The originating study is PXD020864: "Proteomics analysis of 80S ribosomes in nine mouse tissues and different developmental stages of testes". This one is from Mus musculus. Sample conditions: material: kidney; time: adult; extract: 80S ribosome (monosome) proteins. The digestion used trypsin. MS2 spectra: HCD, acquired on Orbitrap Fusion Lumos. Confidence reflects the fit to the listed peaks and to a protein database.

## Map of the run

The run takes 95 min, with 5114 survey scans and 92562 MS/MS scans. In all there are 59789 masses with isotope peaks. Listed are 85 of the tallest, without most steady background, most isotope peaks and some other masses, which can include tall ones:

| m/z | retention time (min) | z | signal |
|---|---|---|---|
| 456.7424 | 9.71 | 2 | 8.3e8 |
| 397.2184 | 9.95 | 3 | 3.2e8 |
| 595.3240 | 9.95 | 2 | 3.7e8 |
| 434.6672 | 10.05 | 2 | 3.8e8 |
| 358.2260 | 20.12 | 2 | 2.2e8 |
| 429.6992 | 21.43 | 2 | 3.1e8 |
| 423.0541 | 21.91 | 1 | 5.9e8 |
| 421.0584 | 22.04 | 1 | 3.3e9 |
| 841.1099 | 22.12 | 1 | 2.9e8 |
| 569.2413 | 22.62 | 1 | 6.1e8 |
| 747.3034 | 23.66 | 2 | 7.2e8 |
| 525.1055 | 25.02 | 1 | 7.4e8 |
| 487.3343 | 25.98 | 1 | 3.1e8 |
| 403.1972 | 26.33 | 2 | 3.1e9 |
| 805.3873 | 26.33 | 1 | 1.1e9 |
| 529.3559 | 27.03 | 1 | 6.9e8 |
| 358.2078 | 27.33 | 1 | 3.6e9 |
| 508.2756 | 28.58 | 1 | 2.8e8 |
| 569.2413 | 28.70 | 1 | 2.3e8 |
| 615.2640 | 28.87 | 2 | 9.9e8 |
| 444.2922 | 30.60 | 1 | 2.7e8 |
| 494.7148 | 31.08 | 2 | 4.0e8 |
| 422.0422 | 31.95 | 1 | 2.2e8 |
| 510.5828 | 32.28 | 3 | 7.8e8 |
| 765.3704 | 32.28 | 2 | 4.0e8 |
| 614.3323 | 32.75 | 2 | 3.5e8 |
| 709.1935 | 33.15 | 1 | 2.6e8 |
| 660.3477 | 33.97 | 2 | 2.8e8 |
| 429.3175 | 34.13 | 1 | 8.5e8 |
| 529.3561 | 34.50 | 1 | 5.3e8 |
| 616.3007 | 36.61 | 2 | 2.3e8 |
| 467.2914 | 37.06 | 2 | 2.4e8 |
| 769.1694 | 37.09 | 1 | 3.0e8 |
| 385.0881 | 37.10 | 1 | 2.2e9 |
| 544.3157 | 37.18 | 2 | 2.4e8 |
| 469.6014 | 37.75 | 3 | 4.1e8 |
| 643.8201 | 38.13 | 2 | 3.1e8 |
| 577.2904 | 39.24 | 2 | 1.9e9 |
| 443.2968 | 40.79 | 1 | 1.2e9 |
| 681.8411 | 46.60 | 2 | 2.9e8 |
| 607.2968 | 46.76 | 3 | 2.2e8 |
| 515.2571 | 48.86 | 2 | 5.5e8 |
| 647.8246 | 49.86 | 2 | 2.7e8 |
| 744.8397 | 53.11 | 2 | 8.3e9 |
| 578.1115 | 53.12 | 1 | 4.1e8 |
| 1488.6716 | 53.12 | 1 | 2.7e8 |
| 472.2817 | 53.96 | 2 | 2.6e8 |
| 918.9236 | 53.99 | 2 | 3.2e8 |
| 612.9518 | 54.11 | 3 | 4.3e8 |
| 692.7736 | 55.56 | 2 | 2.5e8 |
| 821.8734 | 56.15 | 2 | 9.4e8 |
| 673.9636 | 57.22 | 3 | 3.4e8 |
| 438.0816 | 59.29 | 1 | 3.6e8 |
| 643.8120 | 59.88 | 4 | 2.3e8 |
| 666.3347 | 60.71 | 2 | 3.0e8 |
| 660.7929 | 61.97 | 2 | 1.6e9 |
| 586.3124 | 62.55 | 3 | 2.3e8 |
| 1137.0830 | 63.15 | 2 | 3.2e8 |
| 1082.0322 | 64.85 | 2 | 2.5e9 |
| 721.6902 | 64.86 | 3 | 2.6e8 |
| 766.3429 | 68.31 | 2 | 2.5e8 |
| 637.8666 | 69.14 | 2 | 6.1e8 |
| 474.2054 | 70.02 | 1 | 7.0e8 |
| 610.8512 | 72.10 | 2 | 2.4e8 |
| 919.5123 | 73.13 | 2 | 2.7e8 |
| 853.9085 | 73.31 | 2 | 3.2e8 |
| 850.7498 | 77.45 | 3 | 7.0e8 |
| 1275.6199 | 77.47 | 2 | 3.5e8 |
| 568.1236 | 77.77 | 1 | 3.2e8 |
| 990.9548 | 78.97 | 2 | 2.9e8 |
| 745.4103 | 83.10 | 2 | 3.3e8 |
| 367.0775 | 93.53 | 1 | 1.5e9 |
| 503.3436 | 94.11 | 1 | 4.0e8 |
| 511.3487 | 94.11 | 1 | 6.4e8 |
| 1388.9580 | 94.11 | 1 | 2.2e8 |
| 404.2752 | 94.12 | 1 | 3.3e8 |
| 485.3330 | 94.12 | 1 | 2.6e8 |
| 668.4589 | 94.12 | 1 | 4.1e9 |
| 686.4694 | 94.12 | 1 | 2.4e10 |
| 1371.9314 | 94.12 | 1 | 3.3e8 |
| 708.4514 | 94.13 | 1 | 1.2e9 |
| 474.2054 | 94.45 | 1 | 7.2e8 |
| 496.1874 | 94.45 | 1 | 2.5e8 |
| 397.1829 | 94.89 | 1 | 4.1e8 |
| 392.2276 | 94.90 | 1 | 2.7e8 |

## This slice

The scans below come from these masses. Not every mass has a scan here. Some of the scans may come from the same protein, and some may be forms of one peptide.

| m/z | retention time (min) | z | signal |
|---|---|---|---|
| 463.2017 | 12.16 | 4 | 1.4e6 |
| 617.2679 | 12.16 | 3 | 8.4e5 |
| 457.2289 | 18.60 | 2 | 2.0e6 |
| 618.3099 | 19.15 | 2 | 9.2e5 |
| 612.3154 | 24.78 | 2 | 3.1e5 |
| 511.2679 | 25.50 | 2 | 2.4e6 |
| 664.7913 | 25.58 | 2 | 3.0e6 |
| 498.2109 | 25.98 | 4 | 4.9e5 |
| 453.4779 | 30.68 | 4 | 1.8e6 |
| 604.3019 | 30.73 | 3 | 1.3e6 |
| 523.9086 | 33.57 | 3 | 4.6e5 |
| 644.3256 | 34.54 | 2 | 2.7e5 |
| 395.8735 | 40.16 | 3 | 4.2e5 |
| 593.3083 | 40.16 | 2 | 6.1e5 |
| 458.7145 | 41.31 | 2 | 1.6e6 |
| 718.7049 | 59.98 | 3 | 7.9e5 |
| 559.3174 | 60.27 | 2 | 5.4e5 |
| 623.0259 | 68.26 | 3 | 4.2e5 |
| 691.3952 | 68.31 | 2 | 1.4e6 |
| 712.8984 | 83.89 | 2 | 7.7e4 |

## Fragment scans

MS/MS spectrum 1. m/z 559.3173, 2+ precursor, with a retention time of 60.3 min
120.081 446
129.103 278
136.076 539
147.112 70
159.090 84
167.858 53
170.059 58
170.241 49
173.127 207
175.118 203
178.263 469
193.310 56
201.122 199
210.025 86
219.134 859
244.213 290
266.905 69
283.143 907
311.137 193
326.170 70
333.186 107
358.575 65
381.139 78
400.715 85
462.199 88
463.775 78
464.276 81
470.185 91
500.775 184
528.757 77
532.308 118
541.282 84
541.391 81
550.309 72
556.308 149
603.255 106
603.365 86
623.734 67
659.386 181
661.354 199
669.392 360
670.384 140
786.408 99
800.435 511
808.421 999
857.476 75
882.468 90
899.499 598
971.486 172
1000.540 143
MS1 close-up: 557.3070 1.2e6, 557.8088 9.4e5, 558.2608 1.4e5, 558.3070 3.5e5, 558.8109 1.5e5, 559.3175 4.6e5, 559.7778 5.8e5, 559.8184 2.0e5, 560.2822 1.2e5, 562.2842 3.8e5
Sequences that fit: {"KALDQIMVTV": "99%"}
Peak assignments: 219.134 = y2 | 556.308 = b5 | 669.392 = b6 | 800.435 = b7 | 400.715 = b7 2+ | 899.499 = b8 | 1000.540 = b9 | 500.775 = b9 2+ | 201.122 = y2-H2O | 882.468 = b8-NH3 | 550.309 = parent-H2O 2+

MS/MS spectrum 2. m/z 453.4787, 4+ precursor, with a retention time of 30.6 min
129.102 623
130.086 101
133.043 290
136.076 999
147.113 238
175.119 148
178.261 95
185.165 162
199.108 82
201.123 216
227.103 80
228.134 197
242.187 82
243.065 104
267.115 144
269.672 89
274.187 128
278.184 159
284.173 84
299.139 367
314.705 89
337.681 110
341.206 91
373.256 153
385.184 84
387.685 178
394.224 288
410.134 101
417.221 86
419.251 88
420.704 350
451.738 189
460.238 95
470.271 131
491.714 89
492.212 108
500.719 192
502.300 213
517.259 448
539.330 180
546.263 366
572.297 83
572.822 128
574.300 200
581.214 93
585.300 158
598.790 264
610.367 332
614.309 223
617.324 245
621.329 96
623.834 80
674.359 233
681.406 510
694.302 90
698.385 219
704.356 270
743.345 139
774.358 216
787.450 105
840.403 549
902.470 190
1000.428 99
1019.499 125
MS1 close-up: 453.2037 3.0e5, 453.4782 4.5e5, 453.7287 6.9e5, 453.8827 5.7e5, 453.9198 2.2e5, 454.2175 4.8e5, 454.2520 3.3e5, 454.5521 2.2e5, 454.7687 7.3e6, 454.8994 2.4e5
Sequences that fit: {"IKNNIDIC(+57.02)PEC(+57.02)GHLK": "99%"}
Peak assignments: 147.113 = y1 | 614.309 = y5 | 743.345 = y6 | 840.403 = y7 | 420.704 = y7 2+ | 1000.428 = y8 | 500.719 = y8 2+ | 242.187 = b2 | 470.271 = b4 | 698.385 = b6 | 129.102 = y1-H2O | 130.086 = y1-NH3 | 299.139 = y5-NH3 2+ | 491.714 = y8-H2O 2+ | 492.212 = y8-NH3 2+ | 581.214 = int. PEC(+57.02)GH | 694.302 = int. PEC(+57.02)GHL | 133.043 = immonium C(cam)

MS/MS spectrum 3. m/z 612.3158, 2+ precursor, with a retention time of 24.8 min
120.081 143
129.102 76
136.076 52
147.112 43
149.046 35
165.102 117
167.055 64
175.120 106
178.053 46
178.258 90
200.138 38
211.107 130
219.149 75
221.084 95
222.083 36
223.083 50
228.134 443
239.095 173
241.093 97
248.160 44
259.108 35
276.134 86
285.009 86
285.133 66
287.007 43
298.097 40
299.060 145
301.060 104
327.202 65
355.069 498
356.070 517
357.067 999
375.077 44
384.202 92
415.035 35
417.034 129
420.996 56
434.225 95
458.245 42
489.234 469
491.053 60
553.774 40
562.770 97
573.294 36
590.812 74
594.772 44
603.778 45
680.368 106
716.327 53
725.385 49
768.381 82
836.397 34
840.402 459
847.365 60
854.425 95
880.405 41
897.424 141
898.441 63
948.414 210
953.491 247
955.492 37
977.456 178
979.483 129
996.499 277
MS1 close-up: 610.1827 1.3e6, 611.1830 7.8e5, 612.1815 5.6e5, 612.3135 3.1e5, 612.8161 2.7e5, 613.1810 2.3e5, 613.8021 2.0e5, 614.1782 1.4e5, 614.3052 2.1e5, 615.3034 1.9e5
Sequences that fit: {"LNVGGC(+57.02)IYTAR": "50%", "another sequence or form": "50%"}
Peak assignments: 175.120 = y1 | 840.402 = y7 | 897.424 = y8 | 996.499 = y9 | 228.134 = b2 | 327.202 = b3 | 880.405 = y8-NH3 | 211.107 = b2-NH3 | 200.138 = a2 | 136.076 = immonium Y

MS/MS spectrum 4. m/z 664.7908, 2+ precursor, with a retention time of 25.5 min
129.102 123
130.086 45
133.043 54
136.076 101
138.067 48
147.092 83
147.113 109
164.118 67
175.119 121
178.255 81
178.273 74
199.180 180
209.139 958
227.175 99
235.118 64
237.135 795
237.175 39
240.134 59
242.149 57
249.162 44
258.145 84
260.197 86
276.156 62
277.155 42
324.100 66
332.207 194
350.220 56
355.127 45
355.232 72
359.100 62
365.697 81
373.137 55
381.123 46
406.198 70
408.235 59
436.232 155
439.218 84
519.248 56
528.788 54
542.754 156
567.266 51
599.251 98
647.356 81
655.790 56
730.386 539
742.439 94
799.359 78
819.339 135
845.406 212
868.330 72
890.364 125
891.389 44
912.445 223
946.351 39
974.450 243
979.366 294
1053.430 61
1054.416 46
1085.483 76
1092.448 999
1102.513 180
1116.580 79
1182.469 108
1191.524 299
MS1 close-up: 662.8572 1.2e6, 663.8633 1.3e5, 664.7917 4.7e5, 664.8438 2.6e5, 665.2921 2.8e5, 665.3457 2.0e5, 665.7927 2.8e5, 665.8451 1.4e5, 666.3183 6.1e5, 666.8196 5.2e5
Sequences that fit: {"HVLC(+57.02)GYC(+57.02)YEK": "99%"}
Peak assignments: 147.113 = y1 | 276.156 = y2 | 439.218 = y3 | 599.251 = y4 | 819.339 = y6 | 979.366 = y7 | 1092.448 = y8 | 1191.524 = y9 | 237.135 = b2 | 350.220 = b3 | 567.266 = b5 | 890.364 = b7 | 1053.430 = b8 | 1182.469 = b9 | 129.102 = y1-H2O | 130.086 = y1-NH3 | 258.145 = y2-H2O | 332.207 = b3-H2O | 209.139 = a2 | 655.790 = parent-H2O 2+ | 324.100 = int. YC(+57.02) | 381.123 = int. C(+57.02)GY | 133.043 = immonium C(cam) | 136.076 = immonium Y
Probable second peptide in the scan: ILQEDPTNTAAR, 2+, precursor 664.84. Ions: 175.119 = y1 | 227.175 = b2 | 355.232 = b3 | 730.386 = y7 | 845.406 = y8 | 974.450 = y9 | 1102.513 = y10

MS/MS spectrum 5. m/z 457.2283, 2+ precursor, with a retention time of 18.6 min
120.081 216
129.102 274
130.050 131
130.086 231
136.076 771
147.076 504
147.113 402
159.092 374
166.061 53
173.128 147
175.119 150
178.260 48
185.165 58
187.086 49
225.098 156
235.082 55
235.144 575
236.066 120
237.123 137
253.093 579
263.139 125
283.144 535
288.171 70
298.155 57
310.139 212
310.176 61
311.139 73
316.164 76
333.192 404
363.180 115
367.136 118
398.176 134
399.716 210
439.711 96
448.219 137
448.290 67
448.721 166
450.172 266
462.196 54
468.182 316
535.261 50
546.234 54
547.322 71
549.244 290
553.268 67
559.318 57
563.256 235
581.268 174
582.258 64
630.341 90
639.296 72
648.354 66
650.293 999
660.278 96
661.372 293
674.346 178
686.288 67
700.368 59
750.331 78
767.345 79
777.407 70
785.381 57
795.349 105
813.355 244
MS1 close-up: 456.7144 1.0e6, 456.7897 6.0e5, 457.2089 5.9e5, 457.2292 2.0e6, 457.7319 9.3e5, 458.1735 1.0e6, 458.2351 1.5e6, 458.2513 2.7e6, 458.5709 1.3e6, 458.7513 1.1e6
Sequences that fit: {"DHNTIWK": "99%"}
Peak assignments: 147.113 = y1 | 333.192 = y2 | 547.322 = y4 | 661.372 = y5 | 399.716 = y6 2+ | 253.093 = b2 | 367.136 = b3 | 468.182 = b4 | 581.268 = b5 | 767.345 = b6 | 129.102 = y1-H2O | 130.086 = y1-NH3 | 316.164 = y2-NH3 | 235.082 = b2-H2O | 450.172 = b4-H2O | 563.256 = b5-H2O | 225.098 = a2 | 553.268 = a5 | 448.721 = parent-NH3 2+ | 159.092 = immonium W
Probable second peptide in the scan: VYTGEMGR, 2+, precursor 456.71. Ions: 175.119 = y1 | 263.139 = b2 | 363.180 = y3 | 549.244 = y5 | 650.293 = y6 | 813.355 = y7

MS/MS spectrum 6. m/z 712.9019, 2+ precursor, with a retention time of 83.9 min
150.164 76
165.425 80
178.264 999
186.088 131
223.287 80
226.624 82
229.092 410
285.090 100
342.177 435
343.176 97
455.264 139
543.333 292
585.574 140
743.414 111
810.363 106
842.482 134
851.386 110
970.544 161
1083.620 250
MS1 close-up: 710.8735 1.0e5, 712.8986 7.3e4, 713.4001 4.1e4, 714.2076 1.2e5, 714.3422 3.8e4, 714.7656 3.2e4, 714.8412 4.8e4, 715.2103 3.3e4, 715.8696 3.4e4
Sequences that fit: {"(+43.01)-GQIIQVEAPWIK": "85%", "another sequence or form": "15%"}
Peak assignments: 543.333 = y4 | 743.414 = y6 | 842.482 = y7 | 970.544 = y8 | 1083.620 = y9 | 229.092 = b2 | 342.177 = b3 | 455.264 = b4

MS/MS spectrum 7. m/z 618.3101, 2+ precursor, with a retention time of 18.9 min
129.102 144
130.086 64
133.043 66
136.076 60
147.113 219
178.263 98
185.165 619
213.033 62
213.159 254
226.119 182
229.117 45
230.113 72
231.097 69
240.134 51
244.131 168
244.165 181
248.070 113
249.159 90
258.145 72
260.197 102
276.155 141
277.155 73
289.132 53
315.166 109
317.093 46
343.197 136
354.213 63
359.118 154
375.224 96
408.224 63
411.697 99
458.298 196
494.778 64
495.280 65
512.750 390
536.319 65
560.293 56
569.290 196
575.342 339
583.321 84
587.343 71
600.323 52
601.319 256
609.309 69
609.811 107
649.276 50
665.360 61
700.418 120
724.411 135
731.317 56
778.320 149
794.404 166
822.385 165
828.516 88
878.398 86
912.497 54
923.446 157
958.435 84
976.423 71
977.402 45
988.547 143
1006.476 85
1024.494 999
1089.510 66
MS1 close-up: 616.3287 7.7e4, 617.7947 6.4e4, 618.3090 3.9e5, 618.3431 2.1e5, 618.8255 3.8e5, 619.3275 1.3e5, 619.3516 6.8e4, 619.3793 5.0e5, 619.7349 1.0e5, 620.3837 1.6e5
Sequences that fit: {"SC(+57.02)C(+57.02)KLEPTLK": "99%"}
Peak assignments: 147.113 = y1 | 260.197 = y2 | 458.298 = y4 | 587.343 = y5 | 700.418 = y6 | 828.516 = y7 | 988.547 = y8 | 494.778 = y8 2+ | 248.070 = b2 | 649.276 = b5 | 778.320 = b6 | 976.423 = b8 | 1089.510 = b9 | 129.102 = y1-H2O | 130.086 = y1-NH3 | 609.309 = parent-H2O 2+ | 133.043 = immonium C(cam) | 495.280 = y8 2+ isotope
Probable second peptide in the scan: VITEEEKNFK, 2+, precursor 618.83. Ions: 213.159 = b2 | 408.224 = y3 | 536.319 = y4 | 665.360 = y5 | 794.404 = y6 | 923.446 = y7 | 1024.494 = y8

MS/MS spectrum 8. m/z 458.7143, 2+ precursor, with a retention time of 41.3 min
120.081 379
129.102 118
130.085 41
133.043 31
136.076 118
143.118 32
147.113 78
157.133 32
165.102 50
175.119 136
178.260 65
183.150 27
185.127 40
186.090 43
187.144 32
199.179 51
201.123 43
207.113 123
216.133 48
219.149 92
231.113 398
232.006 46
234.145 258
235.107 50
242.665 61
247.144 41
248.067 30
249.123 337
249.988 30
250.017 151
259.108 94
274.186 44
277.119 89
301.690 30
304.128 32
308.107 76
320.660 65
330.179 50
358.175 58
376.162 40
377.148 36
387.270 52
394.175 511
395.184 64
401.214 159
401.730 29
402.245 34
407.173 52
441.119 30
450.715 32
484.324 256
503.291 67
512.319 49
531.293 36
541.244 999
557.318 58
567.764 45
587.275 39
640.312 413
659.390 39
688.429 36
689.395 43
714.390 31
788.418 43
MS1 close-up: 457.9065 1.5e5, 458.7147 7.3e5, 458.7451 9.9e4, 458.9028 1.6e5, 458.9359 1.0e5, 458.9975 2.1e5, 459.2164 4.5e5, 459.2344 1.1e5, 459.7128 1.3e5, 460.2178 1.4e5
Sequences that fit: {"EFVFC(+57.02)SK": "99%"}
Peak assignments: 147.113 = y1 | 234.145 = y2 | 394.175 = y3 | 541.244 = y4 | 640.312 = y5 | 320.660 = y5 2+ | 277.119 = b2 | 129.102 = y1-H2O | 130.085 = y1-NH3 | 216.133 = y2-H2O | 376.162 = y3-H2O | 377.148 = y3-NH3 | 259.108 = b2-H2O | 358.175 = b3-H2O | 249.123 = a2 | 219.149 = int. FV-CO | 247.144 = int. FV | 308.107 = int. FC(+57.02) | 407.173 = int. VFC(+57.02) | 120.081 = immonium F | 133.043 = immonium C(cam)

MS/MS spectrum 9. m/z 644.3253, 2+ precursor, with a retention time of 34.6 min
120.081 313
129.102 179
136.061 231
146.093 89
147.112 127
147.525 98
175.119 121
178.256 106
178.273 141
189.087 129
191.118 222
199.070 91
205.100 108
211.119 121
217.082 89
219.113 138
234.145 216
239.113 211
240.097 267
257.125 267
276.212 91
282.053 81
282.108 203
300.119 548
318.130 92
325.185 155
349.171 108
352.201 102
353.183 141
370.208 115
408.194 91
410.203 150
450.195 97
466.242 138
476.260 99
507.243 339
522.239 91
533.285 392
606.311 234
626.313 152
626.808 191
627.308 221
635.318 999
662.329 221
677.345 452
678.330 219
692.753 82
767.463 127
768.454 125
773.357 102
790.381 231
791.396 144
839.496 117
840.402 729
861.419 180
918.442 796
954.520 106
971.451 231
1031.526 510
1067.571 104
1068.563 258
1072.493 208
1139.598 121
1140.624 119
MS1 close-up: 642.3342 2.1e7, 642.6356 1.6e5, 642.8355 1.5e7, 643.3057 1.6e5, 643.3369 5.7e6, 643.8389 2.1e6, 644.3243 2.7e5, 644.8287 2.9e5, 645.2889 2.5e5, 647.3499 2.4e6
Sequences that fit: {"QQIGAQEGGPFR": "99%"}
Peak assignments: 175.119 = y1 | 476.260 = y4 | 533.285 = y5 | 662.329 = y6 | 790.381 = y7 | 861.419 = y8 | 918.442 = y9 | 1031.526 = y10 | 257.125 = b2 | 370.208 = b3 | 773.357 = y7-NH3 | 239.113 = b2-H2O | 240.097 = b2-NH3 | 352.201 = b3-H2O | 353.183 = b3-NH3 | 410.203 = b4-NH3 | 635.318 = parent-H2O 2+ | 120.081 = immonium F

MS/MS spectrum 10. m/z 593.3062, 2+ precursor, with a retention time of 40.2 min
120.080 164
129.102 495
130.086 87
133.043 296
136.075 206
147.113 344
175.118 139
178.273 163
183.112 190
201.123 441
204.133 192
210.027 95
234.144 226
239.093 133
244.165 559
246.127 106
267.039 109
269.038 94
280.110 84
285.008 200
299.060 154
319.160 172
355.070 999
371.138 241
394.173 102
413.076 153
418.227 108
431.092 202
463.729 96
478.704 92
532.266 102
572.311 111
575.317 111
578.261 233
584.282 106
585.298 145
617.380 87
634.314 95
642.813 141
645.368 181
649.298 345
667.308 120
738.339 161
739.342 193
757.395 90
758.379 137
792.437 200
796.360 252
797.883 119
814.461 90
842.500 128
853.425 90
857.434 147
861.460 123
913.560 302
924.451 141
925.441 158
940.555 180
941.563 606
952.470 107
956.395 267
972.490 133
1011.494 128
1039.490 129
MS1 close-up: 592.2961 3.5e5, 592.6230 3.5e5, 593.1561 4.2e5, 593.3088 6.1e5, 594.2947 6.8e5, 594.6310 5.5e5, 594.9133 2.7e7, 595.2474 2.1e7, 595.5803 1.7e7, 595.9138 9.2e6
Against scan 8, this peptide measures about 269.18 Da heavier. The peaks in common include scan 8's y1, y2 and y3.
Sequences that fit: {"LREFVFC(+57.02)SK": "90%"}
Peak assignments: 147.113 = y1 | 234.144 = y2 | 394.173 = y3 | 645.368 = b5 | 792.437 = b6 | 952.470 = b7 | 1039.490 = b8 | 129.102 = y1-H2O | 130.086 = y1-NH3 | 120.080 = immonium F | 133.043 = immonium C(cam)

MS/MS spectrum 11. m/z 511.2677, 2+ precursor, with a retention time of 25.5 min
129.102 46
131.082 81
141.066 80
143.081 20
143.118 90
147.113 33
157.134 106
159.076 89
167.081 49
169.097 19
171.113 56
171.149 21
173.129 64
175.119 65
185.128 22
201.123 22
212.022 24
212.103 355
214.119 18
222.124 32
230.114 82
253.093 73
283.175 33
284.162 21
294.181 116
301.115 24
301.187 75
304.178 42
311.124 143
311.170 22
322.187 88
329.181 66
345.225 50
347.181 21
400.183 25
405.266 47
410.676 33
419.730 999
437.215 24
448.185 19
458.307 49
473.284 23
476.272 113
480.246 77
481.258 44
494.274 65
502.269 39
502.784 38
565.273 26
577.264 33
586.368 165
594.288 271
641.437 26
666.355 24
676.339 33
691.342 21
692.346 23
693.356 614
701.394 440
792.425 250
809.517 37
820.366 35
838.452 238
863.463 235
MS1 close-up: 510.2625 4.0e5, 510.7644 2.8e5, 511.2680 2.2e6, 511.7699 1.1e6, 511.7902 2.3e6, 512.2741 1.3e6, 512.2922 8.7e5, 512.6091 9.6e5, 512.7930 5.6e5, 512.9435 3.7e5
Sequences that fit: {"GTAVVNGEFK": "99%"}
Peak assignments: 147.113 = y1 | 294.181 = y2 | 480.246 = y4 | 594.288 = y5 | 693.356 = y6 | 347.181 = y6 2+ | 792.425 = y7 | 863.463 = y8 | 159.076 = b2 | 230.114 = b3 | 329.181 = b4 | 129.102 = y1-H2O | 577.264 = y5-NH3 | 141.066 = b2-H2O | 212.103 = b3-H2O | 311.170 = b4-H2O | 131.082 = a2 | 301.187 = a4 | 143.118 = int. AV-CO | 171.113 = int. AV | 214.119 = int. VN | 301.115 = int. NGE | 400.183 = int. VNGE | 448.185 = int. NGEF
Probable second peptide in the scan: ALHDQLGLR, 2+, precursor 511.79. Ions: 175.119 = y1 | 185.128 = b2 | 322.187 = b3 | 345.225 = y3 | 437.215 = b4 | 458.307 = y4 | 565.273 = b5 | 586.368 = y5 | 701.394 = y6 | 838.452 = y7

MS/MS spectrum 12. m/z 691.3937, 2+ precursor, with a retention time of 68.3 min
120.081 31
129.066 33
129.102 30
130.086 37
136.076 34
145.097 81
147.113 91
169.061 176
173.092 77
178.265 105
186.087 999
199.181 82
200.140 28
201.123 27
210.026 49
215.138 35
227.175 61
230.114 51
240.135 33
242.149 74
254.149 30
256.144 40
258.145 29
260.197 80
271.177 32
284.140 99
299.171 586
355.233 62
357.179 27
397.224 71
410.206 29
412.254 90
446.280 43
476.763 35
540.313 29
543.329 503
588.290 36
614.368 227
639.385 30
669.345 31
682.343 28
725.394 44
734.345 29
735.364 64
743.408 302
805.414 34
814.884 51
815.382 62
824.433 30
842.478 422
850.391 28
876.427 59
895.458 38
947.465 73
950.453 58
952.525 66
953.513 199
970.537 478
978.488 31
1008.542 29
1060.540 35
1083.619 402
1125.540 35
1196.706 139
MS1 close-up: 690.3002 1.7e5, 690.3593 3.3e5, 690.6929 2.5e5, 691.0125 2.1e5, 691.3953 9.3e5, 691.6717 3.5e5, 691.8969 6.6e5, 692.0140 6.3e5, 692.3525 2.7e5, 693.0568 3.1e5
Compared with scan 6, the neutral mass is about 43.02 Da lighter. The peaks in common include that scan's y4, y6, y7, y8 and y9. Shifted by that mass: that scan's b4 to 412.254.
Sequences that fit: {"GQIIQVEAPWIK": "99%"}
Peak assignments: 147.113 = y1 | 260.197 = y2 | 446.280 = y3 | 543.329 = y4 | 614.368 = y5 | 743.408 = y6 | 842.478 = y7 | 970.537 = y8 | 1083.619 = y9 | 1196.706 = y10 | 186.087 = b2 | 299.171 = b3 | 412.254 = b4 | 540.313 = b5 | 639.385 = b6 | 129.102 = y1-H2O | 130.086 = y1-NH3 | 725.394 = y6-H2O | 952.525 = y8-H2O | 953.513 = y8-NH3 | 476.763 = y8-H2O 2+ | 169.061 = b2-NH3 | 271.177 = a3 | 199.181 = int. II-CO | 227.175 = int. II | 242.149 = int. QI | 256.144 = int. PW-CO | 284.140 = int. PW | 355.233 = int. QII | 357.179 = int. QVE | 397.224 = int. PWI

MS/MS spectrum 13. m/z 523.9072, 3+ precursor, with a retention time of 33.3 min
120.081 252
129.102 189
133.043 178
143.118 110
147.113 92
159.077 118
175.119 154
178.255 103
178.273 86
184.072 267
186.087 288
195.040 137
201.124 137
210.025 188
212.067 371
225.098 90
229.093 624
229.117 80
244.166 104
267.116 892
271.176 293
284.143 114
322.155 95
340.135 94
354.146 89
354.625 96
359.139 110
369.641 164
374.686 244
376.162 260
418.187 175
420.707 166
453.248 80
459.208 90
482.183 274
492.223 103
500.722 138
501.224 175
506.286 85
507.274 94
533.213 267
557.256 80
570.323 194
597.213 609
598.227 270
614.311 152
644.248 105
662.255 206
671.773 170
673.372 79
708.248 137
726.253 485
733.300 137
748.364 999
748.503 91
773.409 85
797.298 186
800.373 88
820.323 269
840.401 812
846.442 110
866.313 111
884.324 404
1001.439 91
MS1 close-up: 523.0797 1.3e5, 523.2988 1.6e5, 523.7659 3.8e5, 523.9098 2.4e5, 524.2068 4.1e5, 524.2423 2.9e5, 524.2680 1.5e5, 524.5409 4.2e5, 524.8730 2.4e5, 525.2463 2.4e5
Against scan 2, this peptide measures about 241.19 Da lighter. Recurring here: scan 2's y1, y5, y7, y7 2+ and y8 2+.
Sequences that fit: {"NNIDIC(+57.02)PEC(+57.02)GHLK": "99%"}
Peak assignments: 147.113 = y1 | 614.311 = y5 | 840.401 = y7 | 420.707 = y7 2+ | 500.722 = y8 2+ | 557.256 = y9 2+ | 229.093 = b2 | 129.102 = y1-H2O | 212.067 = b2-NH3 | 133.043 = immonium C(cam)

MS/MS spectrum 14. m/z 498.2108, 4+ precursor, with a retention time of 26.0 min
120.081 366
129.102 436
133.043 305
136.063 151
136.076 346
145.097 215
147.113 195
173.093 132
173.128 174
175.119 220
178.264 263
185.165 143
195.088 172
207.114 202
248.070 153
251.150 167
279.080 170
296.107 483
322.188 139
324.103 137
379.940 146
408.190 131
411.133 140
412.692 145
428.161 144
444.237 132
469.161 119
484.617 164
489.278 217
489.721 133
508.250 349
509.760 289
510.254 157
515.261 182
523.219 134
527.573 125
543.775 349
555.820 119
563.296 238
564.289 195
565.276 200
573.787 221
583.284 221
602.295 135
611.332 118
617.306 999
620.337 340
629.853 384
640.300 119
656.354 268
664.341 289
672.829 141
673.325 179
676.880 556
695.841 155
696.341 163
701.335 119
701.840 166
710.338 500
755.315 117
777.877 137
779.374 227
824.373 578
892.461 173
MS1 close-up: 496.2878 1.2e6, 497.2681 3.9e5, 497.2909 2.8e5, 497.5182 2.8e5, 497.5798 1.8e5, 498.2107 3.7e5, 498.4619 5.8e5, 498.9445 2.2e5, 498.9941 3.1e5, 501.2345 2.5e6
Sequences that fit: {"C(+57.02)YSC(+57.02)GEFGHIQKDC(+57.02)TK": "99%"}
Peak assignments: 147.113 = y1 | 408.190 = y3 | 523.219 = y4 | 779.374 = y6 | 892.461 = y7 | 515.261 = y8 2+ | 543.775 = y9 2+ | 617.306 = y10 2+ | 710.338 = y12 2+ | 324.103 = b2 | 411.133 = b3 | 129.102 = y1-H2O | 672.829 = y11-H2O 2+ | 673.325 = y11-NH3 2+ | 701.335 = y12-H2O 2+ | 133.043 = a1 | 296.107 = a2 | 120.081 = immonium F | 136.076 = immonium Y | 701.840 = y12-H2O 2+ isotope

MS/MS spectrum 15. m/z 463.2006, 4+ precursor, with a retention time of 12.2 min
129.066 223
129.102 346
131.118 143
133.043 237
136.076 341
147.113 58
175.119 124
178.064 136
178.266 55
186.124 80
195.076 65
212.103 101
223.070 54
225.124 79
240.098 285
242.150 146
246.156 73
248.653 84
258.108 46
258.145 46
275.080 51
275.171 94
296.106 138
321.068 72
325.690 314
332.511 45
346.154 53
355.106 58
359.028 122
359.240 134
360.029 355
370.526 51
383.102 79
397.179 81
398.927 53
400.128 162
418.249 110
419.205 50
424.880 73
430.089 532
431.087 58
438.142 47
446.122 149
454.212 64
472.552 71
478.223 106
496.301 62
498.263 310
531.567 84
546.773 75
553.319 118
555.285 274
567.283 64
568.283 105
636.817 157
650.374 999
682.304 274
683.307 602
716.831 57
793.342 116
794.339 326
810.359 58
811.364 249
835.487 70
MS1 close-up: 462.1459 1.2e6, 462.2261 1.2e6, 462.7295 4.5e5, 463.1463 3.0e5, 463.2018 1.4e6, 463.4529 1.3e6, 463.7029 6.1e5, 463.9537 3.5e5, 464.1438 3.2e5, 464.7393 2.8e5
Sequences that fit: {"EQC(+57.02)C(+57.02)YNC(+57.02)GKPGHLAR": "99%"}
Peak assignments: 175.119 = y1 | 246.156 = y2 | 359.240 = y3 | 496.301 = y4 | 248.653 = y4 2+ | 553.319 = y5 | 650.374 = y6 | 325.690 = y6 2+ | 835.487 = y8 | 418.249 = y8 2+ | 498.263 = y9 2+ | 332.511 = y9 3+ | 555.285 = y10 2+ | 370.526 = y10 3+ | 636.817 = y11 2+ | 424.880 = y11 3+ | 716.831 = y12 2+ | 478.223 = y12 3+ | 531.567 = y13 3+ | 398.927 = y13 4+ | 258.108 = b2 | 546.773 = y10-NH3 2+ | 240.098 = b2-H2O | 400.128 = b3-H2O | 186.124 = int. GK | 275.080 = int. NC(+57.02) | 321.068 = int. C(+57.02)C(+57.02) | 346.154 = int. C(+57.02)GK | 438.142 = int. C(+57.02)YN | 133.043 = immonium C(cam) | 136.076 = immonium Y

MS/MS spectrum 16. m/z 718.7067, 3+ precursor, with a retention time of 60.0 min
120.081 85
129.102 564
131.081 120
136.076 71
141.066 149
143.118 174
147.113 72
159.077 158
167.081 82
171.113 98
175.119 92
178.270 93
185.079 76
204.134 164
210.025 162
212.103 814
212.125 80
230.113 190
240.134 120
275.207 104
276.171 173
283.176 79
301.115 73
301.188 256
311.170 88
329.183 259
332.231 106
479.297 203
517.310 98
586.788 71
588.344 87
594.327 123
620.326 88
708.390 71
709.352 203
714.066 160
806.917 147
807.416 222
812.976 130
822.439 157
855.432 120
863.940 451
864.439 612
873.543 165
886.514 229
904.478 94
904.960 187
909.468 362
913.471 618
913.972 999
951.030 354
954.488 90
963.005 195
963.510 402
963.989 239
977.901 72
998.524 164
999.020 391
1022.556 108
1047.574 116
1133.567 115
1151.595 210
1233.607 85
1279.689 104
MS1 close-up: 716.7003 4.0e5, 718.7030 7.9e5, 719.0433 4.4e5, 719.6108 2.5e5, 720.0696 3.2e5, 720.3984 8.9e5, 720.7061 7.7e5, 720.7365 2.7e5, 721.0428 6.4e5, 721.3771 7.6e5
Compared with scan 11, the neutral mass is about 1132.58 Da heavier. Recurring here: scan 11's b2, b3, b4 and y1. Moved by the same mass, divided by the ion's charge: that scan's y6 2+ to 913.471 (y16 2+ here).
Sequences that fit: {"GTAVVNGEFKELSLDDFKGK": "99%"}
Peak assignments: 147.113 = y1 | 204.134 = y2 | 332.231 = y3 | 479.297 = y4 | 594.327 = y5 | 709.352 = y6 | 822.439 = y7 | 909.468 = y8 | 1022.556 = y9 | 1151.595 = y10 | 1279.689 = y11 | 806.917 = y14 2+ | 863.940 = y15 2+ | 913.471 = y16 2+ | 963.005 = y17 2+ | 998.524 = y18 2+ | 159.077 = b2 | 230.113 = b3 | 329.183 = b4 | 129.102 = y1-H2O | 855.432 = y15-NH3 2+ | 904.960 = y16-NH3 2+ | 954.488 = y17-NH3 2+ | 141.066 = b2-H2O | 212.103 = b3-H2O | 311.170 = b4-H2O | 131.081 = a2 | 301.188 = a4 | 143.118 = int. AV-CO | 171.113 = int. AV | 276.171 = int. FK | 301.115 = int. NGE | 120.081 = immonium F | 807.416 = y14 2+ isotope | 864.439 = y15 2+ isotope | 913.972 = y16 2+ isotope | 963.510 = y17 2+ isotope

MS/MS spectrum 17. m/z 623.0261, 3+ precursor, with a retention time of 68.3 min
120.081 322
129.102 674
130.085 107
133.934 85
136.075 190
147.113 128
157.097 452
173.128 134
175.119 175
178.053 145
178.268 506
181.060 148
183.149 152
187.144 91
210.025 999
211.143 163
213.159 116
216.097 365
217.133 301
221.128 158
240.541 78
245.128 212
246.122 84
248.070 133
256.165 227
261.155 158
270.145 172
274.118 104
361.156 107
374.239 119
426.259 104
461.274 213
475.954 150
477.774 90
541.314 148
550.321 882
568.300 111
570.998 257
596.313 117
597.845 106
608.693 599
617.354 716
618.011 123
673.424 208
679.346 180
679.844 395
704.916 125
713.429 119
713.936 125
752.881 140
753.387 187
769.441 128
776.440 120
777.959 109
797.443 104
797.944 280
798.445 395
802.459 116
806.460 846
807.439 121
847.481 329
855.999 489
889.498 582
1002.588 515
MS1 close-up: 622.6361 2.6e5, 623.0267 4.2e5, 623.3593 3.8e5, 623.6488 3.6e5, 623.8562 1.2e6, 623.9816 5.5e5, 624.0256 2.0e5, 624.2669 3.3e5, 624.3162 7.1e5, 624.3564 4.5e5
Sequences that fit: {"(+43.01)-IVGELTGFRPVRPQVR": "35%", "another sequence or form": "65%"}
Peak assignments: 175.119 = y1 | 426.259 = y7 2+ | 713.429 = y12 2+ | 777.959 = y13 2+ | 806.460 = y14 2+ | 855.999 = y15 2+ | 570.998 = y15 3+ | 157.097 = b1 | 256.165 = b2 | 797.443 = b14 2+ | 704.916 = y12-NH3 2+ | 769.441 = y13-NH3 2+ | 797.944 = y14-NH3 2+ | 847.481 = y15-NH3 2+ | 597.845 = b11-H2O 2+ | 129.102 = a1 | 617.354 = parent-NH3 3+ | 120.081 = immonium F | 713.936 = y12 2+ isotope | 798.445 = y14-NH3 2+ isotope

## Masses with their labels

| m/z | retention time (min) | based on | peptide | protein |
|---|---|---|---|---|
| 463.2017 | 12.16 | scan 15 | EQC(+57.02)C(+57.02)YNC(+57.02)GKPGHLAR | Cnbp |
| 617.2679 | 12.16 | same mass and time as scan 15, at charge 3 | EQC(+57.02)C(+57.02)YNC(+57.02)GKPGHLAR | Cnbp |
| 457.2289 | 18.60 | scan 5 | DHNTIWK | Dao |
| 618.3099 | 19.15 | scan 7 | SC(+57.02)C(+57.02)KLEPTLK | Dao |
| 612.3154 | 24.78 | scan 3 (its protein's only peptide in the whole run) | LNVGGC(+57.02)IYTAR (only a guess) | Kctd18, if the peptide is right (rests on one peptide) |
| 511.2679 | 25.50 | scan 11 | GTAVVNGEFK | Prdx3 |
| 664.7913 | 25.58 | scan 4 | HVLC(+57.02)GYC(+57.02)YEK | Mrpl32 |
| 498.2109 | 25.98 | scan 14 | C(+57.02)YSC(+57.02)GEFGHIQKDC(+57.02)TK | Cnbp |
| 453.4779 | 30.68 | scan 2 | IKNNIDIC(+57.02)PEC(+57.02)GHLK | Mrpl32 |
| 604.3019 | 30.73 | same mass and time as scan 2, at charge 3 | IKNNIDIC(+57.02)PEC(+57.02)GHLK | Mrpl32 |
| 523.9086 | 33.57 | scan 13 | NNIDIC(+57.02)PEC(+57.02)GHLK | Mrpl32 |
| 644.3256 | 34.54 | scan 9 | QQIGAQEGGPFR | Mrpl32 |
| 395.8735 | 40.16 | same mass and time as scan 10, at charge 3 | LREFVFC(+57.02)SK | Mrpl35 |
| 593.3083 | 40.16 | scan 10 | LREFVFC(+57.02)SK | Mrpl35 |
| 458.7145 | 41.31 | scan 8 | EFVFC(+57.02)SK | Mrpl35 |
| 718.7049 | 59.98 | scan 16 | GTAVVNGEFKELSLDDFKGK | Prdx3 |
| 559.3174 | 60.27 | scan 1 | KALDQIMVTV | Iyd |
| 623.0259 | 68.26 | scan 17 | (+43.01)-IVGELTGFRPVRPQVR (only a guess) | Dao, if the peptide is right |
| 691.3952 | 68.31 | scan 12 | GQIIQVEAPWIK | Dao |
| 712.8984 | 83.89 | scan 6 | (+43.01)-GQIIQVEAPWIK | Dao |

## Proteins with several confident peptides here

- Scans 2, 4, 9 and 13: 4 peptides of Large ribosomal subunit protein bL32m (Mrpl32, Q9DCI9). These scans cover residues 102-116, 119-128 and 138-149 of its 187 residues.
- Scans 5, 6, 7 and 12: 3 peptides of D-amino-acid oxidase (Dao, P18894). These scans cover residues 198-209 and 253-269 of its 345 residues. Scan 17 may belong here too.
- Scans 8 and 10: 2 peptides of Large ribosomal subunit protein bL35m (Mrpl35, Q9CQL6). These scans cover residues 144-152 of its 188 residues.
- Scans 11 and 16: 2 peptides of Thioredoxin-dependent peroxide reductase, mitochondrial (Prdx3, P20108). These scans cover residues 75-94 of its 257 residues.
- Scans 14 and 15: 2 peptides of CCHC-type zinc finger nucleic acid binding protein (Cnbp, P53996). These scans cover residues 96-110 and 120-135 of its 178 residues.